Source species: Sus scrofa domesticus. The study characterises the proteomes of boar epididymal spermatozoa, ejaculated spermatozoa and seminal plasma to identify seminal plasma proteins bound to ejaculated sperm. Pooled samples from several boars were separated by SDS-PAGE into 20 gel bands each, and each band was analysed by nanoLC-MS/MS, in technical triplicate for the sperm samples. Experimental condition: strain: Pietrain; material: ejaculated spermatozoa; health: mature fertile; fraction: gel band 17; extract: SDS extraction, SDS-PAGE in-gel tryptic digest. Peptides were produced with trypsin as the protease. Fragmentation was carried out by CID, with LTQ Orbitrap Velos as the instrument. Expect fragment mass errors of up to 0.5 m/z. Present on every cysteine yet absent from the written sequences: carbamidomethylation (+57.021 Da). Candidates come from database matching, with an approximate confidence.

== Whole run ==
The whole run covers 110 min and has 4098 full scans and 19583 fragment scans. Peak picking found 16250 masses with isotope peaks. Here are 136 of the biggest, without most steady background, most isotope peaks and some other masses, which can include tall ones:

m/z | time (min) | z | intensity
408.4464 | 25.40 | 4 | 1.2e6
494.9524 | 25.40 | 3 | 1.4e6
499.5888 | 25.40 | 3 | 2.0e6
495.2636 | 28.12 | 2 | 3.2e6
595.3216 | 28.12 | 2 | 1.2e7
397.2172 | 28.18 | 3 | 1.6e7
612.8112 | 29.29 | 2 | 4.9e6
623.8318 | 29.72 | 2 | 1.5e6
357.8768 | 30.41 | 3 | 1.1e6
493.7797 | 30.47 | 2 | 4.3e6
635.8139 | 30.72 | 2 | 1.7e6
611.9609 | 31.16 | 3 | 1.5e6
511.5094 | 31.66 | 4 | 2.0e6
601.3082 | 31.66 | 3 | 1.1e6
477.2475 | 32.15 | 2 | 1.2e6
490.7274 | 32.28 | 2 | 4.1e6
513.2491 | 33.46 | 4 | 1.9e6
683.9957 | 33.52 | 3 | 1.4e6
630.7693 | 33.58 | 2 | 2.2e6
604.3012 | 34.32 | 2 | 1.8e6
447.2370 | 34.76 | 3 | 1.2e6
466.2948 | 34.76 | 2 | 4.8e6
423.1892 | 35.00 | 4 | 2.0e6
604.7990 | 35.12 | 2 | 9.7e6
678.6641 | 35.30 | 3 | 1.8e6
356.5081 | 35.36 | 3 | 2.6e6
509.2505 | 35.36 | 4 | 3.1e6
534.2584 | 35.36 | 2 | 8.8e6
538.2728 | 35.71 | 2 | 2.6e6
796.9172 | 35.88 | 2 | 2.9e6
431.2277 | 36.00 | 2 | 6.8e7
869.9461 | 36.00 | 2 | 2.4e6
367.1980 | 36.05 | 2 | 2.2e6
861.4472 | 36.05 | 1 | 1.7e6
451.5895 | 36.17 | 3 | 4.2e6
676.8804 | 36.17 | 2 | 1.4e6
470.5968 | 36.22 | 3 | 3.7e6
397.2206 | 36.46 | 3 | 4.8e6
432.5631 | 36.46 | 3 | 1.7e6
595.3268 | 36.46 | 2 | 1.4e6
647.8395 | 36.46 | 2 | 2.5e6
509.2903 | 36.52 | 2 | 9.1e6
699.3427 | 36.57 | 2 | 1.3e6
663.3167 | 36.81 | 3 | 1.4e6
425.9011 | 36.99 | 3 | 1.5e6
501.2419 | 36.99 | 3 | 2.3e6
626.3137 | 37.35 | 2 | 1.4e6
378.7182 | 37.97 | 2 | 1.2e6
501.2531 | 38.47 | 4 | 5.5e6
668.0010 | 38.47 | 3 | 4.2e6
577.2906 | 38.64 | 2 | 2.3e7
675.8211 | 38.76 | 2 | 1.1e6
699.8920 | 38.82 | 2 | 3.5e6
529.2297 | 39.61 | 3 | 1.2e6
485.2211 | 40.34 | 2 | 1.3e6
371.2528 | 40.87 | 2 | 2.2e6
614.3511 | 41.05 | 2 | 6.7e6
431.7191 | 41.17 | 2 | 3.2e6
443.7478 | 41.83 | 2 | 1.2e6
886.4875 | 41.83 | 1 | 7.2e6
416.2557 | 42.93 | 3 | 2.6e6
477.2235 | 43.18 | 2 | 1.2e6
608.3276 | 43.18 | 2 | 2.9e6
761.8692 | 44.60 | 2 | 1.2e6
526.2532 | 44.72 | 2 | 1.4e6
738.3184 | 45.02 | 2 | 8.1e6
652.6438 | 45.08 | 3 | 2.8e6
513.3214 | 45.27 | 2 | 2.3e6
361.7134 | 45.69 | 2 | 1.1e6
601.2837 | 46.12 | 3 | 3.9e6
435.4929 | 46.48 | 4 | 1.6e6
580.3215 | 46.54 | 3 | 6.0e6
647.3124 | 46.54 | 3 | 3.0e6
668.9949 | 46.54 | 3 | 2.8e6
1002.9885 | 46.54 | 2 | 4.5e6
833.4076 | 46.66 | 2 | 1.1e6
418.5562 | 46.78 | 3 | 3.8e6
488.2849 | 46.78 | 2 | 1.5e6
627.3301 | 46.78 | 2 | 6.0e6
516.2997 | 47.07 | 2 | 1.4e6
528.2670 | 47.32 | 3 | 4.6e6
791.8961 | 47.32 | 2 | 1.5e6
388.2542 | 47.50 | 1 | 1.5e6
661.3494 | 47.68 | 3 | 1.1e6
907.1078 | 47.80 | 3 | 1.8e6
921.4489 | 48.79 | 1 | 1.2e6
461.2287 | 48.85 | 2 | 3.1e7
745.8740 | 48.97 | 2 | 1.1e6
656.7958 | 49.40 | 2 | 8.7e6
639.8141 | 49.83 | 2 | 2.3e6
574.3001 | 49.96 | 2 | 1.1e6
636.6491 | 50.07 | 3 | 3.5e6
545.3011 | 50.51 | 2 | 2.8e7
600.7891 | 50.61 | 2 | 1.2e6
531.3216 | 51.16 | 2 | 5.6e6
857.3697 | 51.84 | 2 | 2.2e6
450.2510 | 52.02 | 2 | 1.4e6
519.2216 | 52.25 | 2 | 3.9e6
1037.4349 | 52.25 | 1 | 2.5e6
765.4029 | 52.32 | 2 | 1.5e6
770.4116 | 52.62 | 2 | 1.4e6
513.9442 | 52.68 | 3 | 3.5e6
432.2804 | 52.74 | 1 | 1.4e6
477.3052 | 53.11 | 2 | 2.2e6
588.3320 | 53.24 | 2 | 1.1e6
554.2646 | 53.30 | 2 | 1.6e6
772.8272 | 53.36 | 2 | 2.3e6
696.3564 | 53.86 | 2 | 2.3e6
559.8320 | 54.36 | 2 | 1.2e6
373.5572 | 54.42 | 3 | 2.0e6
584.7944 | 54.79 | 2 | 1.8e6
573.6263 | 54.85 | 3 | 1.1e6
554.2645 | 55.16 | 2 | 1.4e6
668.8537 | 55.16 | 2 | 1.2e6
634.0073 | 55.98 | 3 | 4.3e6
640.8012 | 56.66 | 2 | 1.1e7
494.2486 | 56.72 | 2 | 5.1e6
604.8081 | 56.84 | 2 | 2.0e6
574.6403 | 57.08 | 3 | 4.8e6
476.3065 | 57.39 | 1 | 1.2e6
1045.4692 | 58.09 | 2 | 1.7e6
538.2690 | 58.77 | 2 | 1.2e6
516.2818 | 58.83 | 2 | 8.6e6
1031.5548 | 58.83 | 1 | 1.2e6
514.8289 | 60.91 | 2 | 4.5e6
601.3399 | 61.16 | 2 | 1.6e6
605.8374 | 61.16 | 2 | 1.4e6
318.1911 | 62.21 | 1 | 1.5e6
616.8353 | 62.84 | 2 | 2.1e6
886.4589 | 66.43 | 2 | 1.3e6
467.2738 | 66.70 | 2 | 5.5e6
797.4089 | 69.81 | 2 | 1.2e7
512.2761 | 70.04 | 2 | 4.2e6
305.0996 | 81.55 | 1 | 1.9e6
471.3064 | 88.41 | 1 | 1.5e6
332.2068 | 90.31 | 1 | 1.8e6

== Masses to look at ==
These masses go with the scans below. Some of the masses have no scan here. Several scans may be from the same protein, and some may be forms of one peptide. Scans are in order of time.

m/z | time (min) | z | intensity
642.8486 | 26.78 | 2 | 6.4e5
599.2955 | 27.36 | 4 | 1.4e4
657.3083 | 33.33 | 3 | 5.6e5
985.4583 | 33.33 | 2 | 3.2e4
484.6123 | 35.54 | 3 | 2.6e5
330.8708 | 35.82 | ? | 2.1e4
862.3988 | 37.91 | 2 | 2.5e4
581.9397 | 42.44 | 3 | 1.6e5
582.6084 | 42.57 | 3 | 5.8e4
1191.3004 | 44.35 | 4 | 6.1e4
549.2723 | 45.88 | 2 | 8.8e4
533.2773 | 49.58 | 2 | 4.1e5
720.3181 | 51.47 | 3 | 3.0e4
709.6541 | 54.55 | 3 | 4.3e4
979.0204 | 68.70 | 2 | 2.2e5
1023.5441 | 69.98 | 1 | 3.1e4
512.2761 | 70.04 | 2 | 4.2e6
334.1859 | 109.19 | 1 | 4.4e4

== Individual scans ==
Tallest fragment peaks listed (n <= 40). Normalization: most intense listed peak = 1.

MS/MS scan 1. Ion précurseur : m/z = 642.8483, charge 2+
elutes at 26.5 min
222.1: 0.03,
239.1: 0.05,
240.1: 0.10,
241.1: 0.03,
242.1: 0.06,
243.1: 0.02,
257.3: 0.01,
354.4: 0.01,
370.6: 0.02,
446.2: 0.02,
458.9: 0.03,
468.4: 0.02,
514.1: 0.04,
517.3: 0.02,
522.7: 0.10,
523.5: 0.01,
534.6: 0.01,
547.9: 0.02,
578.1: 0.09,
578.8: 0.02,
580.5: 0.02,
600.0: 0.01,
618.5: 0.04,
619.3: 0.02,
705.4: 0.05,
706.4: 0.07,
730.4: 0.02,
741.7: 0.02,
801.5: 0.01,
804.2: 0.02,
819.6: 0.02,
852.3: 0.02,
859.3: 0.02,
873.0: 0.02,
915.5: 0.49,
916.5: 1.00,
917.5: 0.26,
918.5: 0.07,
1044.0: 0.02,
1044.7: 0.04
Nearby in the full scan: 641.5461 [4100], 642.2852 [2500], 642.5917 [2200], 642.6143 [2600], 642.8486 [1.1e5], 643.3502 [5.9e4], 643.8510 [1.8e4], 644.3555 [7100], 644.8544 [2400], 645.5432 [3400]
Interpretation: [Acetyl]-AQKPISTAAAER [0.99]
Protein: Orthologue of H. sapiens chromosome 20 open reading frame 85 (C20orf85) (C17H20orf85, A5GFM8)
Identified fragments: b2 242.1; y4 446.2; y5 517.3; y10++ 522.7; b5 580.5; y6 618.5; y7 705.4; y9 915.5

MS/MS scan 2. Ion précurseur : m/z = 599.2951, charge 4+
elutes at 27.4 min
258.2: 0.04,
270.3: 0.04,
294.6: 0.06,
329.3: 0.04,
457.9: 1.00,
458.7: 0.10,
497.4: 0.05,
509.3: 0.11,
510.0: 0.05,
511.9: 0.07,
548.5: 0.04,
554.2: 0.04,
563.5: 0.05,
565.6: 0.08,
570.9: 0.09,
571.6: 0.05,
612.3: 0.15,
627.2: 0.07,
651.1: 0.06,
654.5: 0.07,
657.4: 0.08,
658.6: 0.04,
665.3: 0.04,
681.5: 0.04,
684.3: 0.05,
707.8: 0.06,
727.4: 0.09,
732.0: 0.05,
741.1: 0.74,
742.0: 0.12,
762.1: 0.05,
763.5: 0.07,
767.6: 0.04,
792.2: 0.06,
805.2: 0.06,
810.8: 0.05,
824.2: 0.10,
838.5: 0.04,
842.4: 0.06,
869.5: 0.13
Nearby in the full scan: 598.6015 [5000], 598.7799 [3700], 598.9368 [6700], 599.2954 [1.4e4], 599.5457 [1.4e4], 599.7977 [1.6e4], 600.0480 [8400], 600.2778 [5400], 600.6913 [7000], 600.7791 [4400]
Interpretation: SQATKSEHPQVTADPCAPWKR [0.90]
Protein: Transmembrane protein 89 (A0A8D1IPS1)
Identified fragments: y7++ 457.9; y13+++ 509.3; y11++ 651.1; y5 657.4; y5 isotope 658.6; y19+++ 727.4; b14++ 741.1; y13++ 763.5; b8 or b16++ 869.5

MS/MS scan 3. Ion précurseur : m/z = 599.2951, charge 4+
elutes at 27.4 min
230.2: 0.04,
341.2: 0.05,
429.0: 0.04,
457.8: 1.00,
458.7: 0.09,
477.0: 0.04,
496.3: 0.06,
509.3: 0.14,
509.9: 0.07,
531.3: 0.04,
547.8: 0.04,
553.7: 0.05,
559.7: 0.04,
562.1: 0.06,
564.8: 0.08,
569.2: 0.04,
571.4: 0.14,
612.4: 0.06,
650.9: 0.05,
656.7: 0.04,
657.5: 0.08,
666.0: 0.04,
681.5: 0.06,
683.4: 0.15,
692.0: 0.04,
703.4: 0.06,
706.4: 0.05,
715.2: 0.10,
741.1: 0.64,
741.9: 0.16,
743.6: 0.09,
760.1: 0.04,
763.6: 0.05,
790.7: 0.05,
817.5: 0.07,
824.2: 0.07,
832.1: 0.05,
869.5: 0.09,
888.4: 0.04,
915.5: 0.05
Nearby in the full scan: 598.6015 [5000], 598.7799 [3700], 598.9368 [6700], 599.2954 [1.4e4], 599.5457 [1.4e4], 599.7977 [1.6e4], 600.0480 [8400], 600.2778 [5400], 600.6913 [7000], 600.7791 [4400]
Same precursor as scan 2 and at about the same time. Shared peaks include scan 2's y5, y7++, y11++ and y13++.
Interpretation: SQATKSEHPQVTADPCAPWKR [0.90]
Protein: Transmembrane protein 89 (A0A8D1IPS1)
Identified fragments: y7++ 457.8; b10++ 547.8; y11++ 650.9; y5 657.5; b13++ 683.4; y12++ 715.2; b14++ or b20+++ 741.1; y13++ 763.6; y6 817.5; y14++ 832.1; b8 or b16++ 869.5

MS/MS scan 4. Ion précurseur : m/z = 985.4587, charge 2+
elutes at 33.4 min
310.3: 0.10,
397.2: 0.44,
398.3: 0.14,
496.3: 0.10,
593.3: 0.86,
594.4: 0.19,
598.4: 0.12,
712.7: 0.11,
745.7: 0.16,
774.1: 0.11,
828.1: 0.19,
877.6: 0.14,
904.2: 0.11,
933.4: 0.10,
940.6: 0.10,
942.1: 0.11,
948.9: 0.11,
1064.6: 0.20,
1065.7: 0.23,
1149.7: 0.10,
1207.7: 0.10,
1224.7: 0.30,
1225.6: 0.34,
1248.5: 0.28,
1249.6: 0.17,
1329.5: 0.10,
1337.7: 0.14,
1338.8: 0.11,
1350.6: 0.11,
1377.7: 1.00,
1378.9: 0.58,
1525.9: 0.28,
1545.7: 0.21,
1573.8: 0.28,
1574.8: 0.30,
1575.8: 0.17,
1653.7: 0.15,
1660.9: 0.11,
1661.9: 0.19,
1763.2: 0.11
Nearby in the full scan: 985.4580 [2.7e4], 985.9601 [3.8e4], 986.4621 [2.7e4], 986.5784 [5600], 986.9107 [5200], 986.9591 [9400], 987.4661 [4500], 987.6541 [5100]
Interpretation: GCVQSTLCGREEPVSYK [0.99]
Protein: Sperm acrosome associated 4 (SPACA4, D5K890)
Identified fragments: y2 310.3; y3 397.2; y3 isotope 398.3; y4 496.3; y5 593.3; y5 isotope 594.4; y9 1064.6; y10-NH3 1207.7; y10 1224.7; b11 1248.5; b11 isotope 1249.6; y11 1337.7; y11 isotope 1338.8; b12 1377.7; b12 isotope 1378.9; y13 1525.9; a14 1545.7; b14 1573.8; b14 isotope 1574.8; y14 1653.7; b15 1660.9

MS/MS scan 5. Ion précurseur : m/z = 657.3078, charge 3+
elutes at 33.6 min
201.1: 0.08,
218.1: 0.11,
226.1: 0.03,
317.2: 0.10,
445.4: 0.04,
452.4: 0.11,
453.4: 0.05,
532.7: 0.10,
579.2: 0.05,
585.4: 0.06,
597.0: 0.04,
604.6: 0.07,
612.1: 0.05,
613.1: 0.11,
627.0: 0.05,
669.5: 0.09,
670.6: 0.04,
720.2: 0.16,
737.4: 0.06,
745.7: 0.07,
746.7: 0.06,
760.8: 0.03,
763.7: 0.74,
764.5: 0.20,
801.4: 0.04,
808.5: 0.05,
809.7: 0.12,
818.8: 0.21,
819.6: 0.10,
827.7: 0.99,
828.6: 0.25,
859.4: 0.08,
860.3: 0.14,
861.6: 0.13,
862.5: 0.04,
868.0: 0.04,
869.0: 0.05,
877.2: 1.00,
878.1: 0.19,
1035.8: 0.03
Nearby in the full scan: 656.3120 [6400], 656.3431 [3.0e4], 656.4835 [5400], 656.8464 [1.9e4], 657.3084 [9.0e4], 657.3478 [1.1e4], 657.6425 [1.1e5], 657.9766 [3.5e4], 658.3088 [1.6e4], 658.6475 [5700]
Interpretation: GCVQSTLCGREEPVSYK [0.90]
Protein: Sperm acrosome associated 4 (SPACA4, D5K890)
Identified fragments: b2 218.1; b3 317.2; b4 445.4; y9++ or b5 532.7; y15+++ 585.4; y10++ 613.1; y11++ 669.5; y12++ 720.2; y13++ 763.7; y14-H2O++ 818.8; y14++ 827.7; y15++ 877.2

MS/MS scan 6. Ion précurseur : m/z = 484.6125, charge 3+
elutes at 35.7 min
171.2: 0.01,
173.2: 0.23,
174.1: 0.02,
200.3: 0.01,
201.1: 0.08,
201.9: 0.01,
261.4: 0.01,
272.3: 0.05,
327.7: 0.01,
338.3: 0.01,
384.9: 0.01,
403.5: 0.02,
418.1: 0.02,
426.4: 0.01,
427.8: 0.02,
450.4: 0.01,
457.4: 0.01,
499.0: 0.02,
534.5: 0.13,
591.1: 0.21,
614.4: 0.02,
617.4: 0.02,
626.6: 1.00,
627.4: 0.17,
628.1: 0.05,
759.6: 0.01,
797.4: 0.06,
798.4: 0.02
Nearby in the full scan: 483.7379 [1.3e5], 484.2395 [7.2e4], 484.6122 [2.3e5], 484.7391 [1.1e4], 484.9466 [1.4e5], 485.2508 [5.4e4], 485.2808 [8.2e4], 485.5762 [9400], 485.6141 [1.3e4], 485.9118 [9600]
Interpretation: SLALAAAAEHKLEK [0.90]
Protein: Sperm equatorial segment protein 1 (SPESP1, A0A8D1HK53)
Identified fragments: a2 173.2; b2 201.1; b3 272.3; y12+++ 418.1; y10++ 534.5; y11++ 591.1; y12-H2O++ 617.4; y12++ 626.6

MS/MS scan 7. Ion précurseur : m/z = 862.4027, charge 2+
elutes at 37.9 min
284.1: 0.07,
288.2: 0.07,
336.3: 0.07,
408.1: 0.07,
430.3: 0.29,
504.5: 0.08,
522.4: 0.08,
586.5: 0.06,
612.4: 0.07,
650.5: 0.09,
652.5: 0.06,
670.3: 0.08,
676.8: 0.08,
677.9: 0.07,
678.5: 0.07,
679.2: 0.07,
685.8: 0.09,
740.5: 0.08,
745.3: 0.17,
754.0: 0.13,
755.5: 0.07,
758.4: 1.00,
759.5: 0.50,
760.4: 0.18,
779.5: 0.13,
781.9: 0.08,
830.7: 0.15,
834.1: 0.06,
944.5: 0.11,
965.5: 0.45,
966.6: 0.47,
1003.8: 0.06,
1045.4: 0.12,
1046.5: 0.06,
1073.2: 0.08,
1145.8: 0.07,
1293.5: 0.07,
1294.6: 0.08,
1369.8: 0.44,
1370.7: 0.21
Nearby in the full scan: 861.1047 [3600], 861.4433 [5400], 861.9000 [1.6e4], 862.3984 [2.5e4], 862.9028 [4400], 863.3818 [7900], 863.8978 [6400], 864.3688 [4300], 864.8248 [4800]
Interpretation: SEHPQVTADPCAPWK with an M+1 precursor [0.90]
Protein: Transmembrane protein 89 (A0A8D1IPS1)
Identified fragments: b3-H2O 336.3; y3 430.3; a6 650.5; b6 678.5; y12++ 685.8; y6-H2O 740.5; y13++ 754.0; y6 758.4; y6 isotope 759.5; b7 779.5; y8 944.5; b9 965.5; y9 1045.4; y9 isotope 1046.5; b12 1293.5; y12 1369.8; y12 isotope 1370.7

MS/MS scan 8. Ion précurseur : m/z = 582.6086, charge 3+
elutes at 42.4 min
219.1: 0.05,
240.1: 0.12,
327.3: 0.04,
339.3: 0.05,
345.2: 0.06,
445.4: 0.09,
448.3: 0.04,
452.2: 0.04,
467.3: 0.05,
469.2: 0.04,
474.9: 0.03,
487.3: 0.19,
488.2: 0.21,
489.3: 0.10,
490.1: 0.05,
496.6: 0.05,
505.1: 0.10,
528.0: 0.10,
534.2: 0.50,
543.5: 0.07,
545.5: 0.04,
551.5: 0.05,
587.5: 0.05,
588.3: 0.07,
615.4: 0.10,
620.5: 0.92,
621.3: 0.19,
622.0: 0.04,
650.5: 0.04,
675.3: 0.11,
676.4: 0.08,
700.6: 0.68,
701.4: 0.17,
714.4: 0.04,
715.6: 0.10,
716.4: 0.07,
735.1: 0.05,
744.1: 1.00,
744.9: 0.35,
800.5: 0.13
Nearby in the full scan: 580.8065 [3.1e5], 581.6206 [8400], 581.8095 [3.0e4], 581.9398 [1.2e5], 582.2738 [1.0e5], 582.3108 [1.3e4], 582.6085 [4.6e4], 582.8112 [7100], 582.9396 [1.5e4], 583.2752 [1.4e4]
Interpretation: GSLSCPGHWM[Oxidation]GLGVNR with an M+2 precursor [0.70]; else GSLSCP[Oxidation]GHWMGLGVNR with an M+2 precursor [0.20]; else GSLSCPGHW[Oxidation]MGLGVNR with an M+2 precursor [0.05]
The fragments leave the site open.
Protein: Transmembrane protein 89 (A0A8D1IPS1)
Identified fragments for the first candidate: b3-H2O 240.1; b4 345.2; y4 445.4; y8++ 474.9; b5-H2O 487.3; b5 505.1; y14+++ 534.2; y9++ 543.5; y6 615.4; y11++ 620.5; b12++ 650.5; y12++ 700.6; y13++ 744.1; y14++ 800.5

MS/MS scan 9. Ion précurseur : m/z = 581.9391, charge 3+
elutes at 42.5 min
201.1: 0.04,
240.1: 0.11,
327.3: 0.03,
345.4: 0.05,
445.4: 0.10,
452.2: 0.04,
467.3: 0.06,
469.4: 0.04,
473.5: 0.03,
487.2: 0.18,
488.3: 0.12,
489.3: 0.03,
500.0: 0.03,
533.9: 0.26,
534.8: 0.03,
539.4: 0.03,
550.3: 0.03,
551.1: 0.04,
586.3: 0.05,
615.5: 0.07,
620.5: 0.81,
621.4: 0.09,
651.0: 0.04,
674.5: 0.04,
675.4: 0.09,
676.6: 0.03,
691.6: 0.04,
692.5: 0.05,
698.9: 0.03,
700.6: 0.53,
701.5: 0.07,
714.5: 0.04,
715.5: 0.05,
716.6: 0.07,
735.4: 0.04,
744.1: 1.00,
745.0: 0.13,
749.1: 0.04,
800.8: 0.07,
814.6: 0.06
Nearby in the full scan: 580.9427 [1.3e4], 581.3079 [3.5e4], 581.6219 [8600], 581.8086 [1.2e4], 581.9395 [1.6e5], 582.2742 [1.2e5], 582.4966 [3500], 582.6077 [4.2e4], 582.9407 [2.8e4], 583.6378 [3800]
Interpretation: GSLSCP[Oxidation]GHWMGLGVNR [0.50]; else GSLSCPGHWM[Oxidation]GLGVNR [0.20]
The fragments leave the site open.
Protein: Transmembrane protein 89 (A0A8D1IPS1), if the peptide is right
Identified fragments for the first candidate: b3-H2O 240.1; b4-H2O 327.3; b4 345.4; y4 445.4; b5-H2O 487.2; b9++ 500.0; y6 615.5; y11++ 620.5; b7 675.4; y12++ 700.6; y13++ 744.1

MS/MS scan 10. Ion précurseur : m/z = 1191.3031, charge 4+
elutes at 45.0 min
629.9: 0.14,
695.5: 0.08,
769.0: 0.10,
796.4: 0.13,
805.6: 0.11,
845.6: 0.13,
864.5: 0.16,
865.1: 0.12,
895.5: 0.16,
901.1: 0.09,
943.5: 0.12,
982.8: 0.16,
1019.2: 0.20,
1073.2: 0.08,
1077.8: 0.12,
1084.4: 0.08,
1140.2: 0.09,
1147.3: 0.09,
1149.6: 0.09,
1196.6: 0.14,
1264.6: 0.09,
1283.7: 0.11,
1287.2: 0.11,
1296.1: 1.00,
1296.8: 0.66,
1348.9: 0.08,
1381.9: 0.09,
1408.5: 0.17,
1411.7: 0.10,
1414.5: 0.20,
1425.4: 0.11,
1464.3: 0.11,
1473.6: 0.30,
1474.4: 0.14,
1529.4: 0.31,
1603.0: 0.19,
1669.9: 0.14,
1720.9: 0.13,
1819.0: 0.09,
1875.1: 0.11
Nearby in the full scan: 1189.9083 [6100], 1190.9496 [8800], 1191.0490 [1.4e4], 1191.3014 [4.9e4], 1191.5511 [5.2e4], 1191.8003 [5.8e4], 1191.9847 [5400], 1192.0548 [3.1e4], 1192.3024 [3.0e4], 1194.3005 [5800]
Interpretation: no peptide assigned

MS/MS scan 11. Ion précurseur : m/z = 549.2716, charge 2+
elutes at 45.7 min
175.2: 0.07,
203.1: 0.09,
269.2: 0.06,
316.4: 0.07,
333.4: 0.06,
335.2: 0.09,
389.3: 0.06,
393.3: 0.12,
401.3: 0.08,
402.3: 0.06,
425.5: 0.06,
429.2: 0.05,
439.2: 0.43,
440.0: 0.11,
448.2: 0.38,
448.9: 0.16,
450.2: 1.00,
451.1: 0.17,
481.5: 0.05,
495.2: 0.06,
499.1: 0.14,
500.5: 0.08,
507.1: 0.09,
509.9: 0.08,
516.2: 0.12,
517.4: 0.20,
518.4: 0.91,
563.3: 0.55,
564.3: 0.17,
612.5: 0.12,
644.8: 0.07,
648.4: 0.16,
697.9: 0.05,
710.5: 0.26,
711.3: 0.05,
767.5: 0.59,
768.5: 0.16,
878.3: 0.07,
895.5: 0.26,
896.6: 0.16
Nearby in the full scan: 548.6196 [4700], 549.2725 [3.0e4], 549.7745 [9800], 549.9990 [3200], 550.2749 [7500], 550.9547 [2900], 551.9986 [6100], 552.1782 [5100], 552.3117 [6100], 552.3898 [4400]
Interpretation: TTQGFIGW[Dioxidation]R [0.90]
Protein: Orthologue of H. sapiens chromosome 20 open reading frame 85 (C20orf85) (C17H20orf85, A5GFM8)
Identified fragments: b2 203.1; y2 393.3; y7++ 448.2; y3 450.2; y3 isotope 451.1; y8++ 499.1; b5-H2O 517.4; y4 563.3; y4 isotope 564.3; b6 648.4; y5 710.5; y5 isotope 711.3; y6 767.5; y6 isotope 768.5; y7 895.5; y7 isotope 896.6

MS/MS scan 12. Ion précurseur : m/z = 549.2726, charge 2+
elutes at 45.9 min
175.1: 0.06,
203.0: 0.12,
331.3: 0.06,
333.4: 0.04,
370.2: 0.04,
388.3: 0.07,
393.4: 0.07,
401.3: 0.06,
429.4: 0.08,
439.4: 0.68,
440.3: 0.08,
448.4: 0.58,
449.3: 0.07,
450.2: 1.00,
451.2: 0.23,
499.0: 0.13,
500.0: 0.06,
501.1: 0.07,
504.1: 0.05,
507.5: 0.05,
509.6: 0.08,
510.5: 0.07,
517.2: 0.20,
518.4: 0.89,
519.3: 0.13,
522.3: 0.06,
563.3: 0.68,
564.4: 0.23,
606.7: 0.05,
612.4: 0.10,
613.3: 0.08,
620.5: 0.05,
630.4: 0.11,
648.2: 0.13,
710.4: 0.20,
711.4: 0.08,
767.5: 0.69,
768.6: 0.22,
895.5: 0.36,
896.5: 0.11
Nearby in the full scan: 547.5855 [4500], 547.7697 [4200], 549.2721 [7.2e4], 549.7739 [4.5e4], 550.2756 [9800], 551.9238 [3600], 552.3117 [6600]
Same precursor as scan 11 and at about the same time. The peaks in common include scan 11's y2, y3, y4, y5, y6, y7, y7++ and y8++.
Interpretation: TTQGFIGW[Dioxidation]R [0.90]
Protein: Orthologue of H. sapiens chromosome 20 open reading frame 85 (C20orf85) (C17H20orf85, A5GFM8)
Identified fragments: b2 203.0; b3 331.3; b4-H2O 370.2; b4 388.3; y2 393.4; y7++ 448.4; y3 450.2; y3 isotope 451.2; y8++ 499.0; b5-H2O 517.2; y4 563.3; y4 isotope 564.4; b6-H2O 630.4; b6 648.2; y5 710.4; y5 isotope 711.4; y6 767.5; y6 isotope 768.6; y7 895.5; y7 isotope 896.5

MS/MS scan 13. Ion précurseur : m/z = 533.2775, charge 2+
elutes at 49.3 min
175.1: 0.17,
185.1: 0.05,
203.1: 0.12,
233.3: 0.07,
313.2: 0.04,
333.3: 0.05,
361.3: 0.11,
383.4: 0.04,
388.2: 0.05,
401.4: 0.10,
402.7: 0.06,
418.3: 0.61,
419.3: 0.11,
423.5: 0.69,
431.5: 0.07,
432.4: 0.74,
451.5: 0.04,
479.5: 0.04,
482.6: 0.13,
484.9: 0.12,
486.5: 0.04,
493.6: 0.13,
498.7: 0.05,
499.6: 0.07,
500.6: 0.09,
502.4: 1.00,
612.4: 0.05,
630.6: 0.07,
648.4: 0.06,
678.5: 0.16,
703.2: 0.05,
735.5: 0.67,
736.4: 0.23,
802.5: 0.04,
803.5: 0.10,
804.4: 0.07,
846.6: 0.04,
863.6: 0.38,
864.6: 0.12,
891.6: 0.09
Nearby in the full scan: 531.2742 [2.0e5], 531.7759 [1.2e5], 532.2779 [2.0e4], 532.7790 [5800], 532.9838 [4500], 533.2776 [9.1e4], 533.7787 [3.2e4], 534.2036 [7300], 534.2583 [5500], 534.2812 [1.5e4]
Relative to scan 11, this peptide measures about 31.99 Da lighter. Shared peaks include that scan's b2 and b6. Shifted by that mass: that scan's y2 to 361.3, y3 to 418.3, y5 to 678.5, y6 to 735.5, y7 to 863.6.
Interpretation: TTQGFIGWR [0.99]
Protein: Orthologue of H. sapiens chromosome 20 open reading frame 85 (C20orf85) (C17H20orf85, A5GFM8)
Identified fragments: y1 or a2 175.1; b2-H2O 185.1; b2 203.1; b3-H2O 313.2; y2 361.3; b4 388.2; y3-NH3 401.4; y3 418.3; y3 isotope 419.3; y7++ 432.4; b6-H2O 630.6; b6 648.4; y5 678.5; y6 735.5; y6 isotope 736.4; y7-NH3 846.6; y7 863.6; y7 isotope 864.6; b8 891.6

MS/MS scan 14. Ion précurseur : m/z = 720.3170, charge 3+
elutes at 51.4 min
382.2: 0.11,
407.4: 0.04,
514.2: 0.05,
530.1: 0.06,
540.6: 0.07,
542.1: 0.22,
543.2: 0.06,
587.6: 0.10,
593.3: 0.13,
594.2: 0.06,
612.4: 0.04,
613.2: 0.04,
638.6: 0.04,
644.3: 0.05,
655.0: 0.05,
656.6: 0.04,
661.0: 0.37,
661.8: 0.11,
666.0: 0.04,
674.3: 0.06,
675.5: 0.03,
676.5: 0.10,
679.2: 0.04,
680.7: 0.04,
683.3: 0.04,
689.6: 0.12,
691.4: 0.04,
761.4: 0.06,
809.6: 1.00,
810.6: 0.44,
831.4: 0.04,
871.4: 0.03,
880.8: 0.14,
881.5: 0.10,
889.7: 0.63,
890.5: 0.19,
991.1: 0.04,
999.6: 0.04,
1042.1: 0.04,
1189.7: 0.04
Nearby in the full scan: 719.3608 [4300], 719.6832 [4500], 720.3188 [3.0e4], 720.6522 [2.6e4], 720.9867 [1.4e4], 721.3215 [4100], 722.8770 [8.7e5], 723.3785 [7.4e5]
Interpretation: YW[Dioxidation]CPVTPNYDQDRAWR [0.40]
Protein: Seminal plasma protein pB1 (P80964), if the peptide is right
Identified fragments: b2 382.2; a3 514.2; b3 542.1; b3 isotope 543.2; y14+++ 593.3; y9++ 612.4; y10++ 661.0; y13++ 809.6; y6 831.4; y14-H2O++ or y14-NH3++ 880.8; y14++ 889.7

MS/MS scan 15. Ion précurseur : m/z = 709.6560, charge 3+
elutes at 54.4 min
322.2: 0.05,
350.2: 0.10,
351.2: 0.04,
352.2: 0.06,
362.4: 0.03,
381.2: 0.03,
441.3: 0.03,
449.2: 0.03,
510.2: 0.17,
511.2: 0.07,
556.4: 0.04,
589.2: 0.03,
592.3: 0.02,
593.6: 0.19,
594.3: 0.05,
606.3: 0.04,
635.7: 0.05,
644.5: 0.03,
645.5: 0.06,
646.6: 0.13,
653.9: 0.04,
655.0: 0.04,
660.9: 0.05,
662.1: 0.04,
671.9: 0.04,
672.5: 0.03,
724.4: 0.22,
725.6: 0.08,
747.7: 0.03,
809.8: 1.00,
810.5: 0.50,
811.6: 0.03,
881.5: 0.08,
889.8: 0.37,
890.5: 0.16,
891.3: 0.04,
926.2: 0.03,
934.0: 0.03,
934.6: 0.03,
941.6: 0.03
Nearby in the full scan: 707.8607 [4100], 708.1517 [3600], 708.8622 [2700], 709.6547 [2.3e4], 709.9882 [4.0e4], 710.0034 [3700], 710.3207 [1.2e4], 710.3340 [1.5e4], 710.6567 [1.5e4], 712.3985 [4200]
Interpretation: no confident match

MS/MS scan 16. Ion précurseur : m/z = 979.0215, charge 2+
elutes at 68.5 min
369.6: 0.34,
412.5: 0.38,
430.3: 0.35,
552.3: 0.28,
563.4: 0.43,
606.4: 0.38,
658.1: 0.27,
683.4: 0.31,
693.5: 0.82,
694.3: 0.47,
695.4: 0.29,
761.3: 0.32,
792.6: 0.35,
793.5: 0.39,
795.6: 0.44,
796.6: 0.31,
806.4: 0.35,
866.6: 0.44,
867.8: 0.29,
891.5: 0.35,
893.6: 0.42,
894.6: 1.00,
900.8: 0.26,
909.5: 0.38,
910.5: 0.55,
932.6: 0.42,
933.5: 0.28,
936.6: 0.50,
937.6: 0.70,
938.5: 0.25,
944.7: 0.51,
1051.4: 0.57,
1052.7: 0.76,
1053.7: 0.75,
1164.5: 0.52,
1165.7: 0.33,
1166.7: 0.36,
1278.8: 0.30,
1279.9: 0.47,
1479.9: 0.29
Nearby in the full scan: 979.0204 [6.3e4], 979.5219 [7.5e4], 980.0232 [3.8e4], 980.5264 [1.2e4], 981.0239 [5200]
Interpretation: no confident match

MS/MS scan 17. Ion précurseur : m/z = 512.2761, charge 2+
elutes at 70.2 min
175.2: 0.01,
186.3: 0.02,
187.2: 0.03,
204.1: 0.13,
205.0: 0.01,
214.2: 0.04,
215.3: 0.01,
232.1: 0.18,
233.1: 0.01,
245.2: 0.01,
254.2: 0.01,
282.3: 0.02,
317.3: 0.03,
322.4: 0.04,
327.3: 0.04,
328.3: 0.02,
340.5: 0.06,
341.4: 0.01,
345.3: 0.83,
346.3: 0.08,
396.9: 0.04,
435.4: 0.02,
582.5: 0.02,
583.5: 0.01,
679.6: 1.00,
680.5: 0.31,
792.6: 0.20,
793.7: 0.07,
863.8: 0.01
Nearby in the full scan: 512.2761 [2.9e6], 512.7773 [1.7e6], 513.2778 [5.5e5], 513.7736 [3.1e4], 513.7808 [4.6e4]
Interpretation: CALPFIFR [0.99]
Protein: Seminal plasma protein pB1 (P80964)
Identified fragments: y1 175.2; a2 204.1; b2-H2O 214.2; b2 232.1; a3 317.3; y2 322.4; b3-H2O 327.3; y5++ 340.5; b3 345.3; y6++ 396.9; y3 435.4; y4 582.5; y4 isotope 583.5; y5 679.6; y5 isotope 680.5; y6 792.6; y6 isotope 793.7

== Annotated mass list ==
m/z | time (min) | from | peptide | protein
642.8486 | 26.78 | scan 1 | [Acetyl]-AQKPISTAAAER | C17H20orf85
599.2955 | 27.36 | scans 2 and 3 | SQATKSEHPQVTADPCAPWKR | Transmembrane protein 89 (A0A8D1IPS1)
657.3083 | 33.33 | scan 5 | GCVQSTLCGREEPVSYK | SPACA4
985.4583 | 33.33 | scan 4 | GCVQSTLCGREEPVSYK | SPACA4
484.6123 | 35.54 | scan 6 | SLALAAAAEHKLEK | SPESP1
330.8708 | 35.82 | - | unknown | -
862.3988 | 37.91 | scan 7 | SEHPQVTADPCAPWK with an M+1 precursor | Transmembrane protein 89 (A0A8D1IPS1)
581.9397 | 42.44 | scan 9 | GSLSCP[Oxidation]GHWMGLGVNR (only a guess) | Transmembrane protein 89 (A0A8D1IPS1), if the peptide is right
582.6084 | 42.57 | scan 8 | GSLSCPGHWM[Oxidation]GLGVNR with an M+2 precursor (site uncertain) | Transmembrane protein 89 (A0A8D1IPS1)
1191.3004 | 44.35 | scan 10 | unknown | -
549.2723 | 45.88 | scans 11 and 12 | TTQGFIGW[Dioxidation]R | C17H20orf85
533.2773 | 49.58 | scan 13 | TTQGFIGWR | C17H20orf85
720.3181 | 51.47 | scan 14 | YW[Dioxidation]CPVTPNYDQDRAWR (only a guess) | Seminal plasma protein pB1 (P80964), if the peptide is right
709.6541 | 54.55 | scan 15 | unknown | -
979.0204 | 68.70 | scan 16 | unknown | -
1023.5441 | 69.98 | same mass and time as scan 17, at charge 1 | CALPFIFR | Seminal plasma protein pB1 (P80964)
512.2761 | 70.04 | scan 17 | CALPFIFR | Seminal plasma protein pB1 (P80964)
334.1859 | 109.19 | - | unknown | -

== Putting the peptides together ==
- Scans 1, 11, 12 and 13: 2 peptides of Orthologue of H. sapiens chromosome 20 open reading frame 85 (C20orf85) (C17H20orf85, A5GFM8). These scans cover residues 2-13 and 94-102 of its 137 residues.
- Scans 2, 3, 7 and 8: 3 peptides of Transmembrane protein 89 (A0A8D1IPS1). These scans cover residues 50-65 and 92-112 of its 159 residues. Scan 9 may belong here too.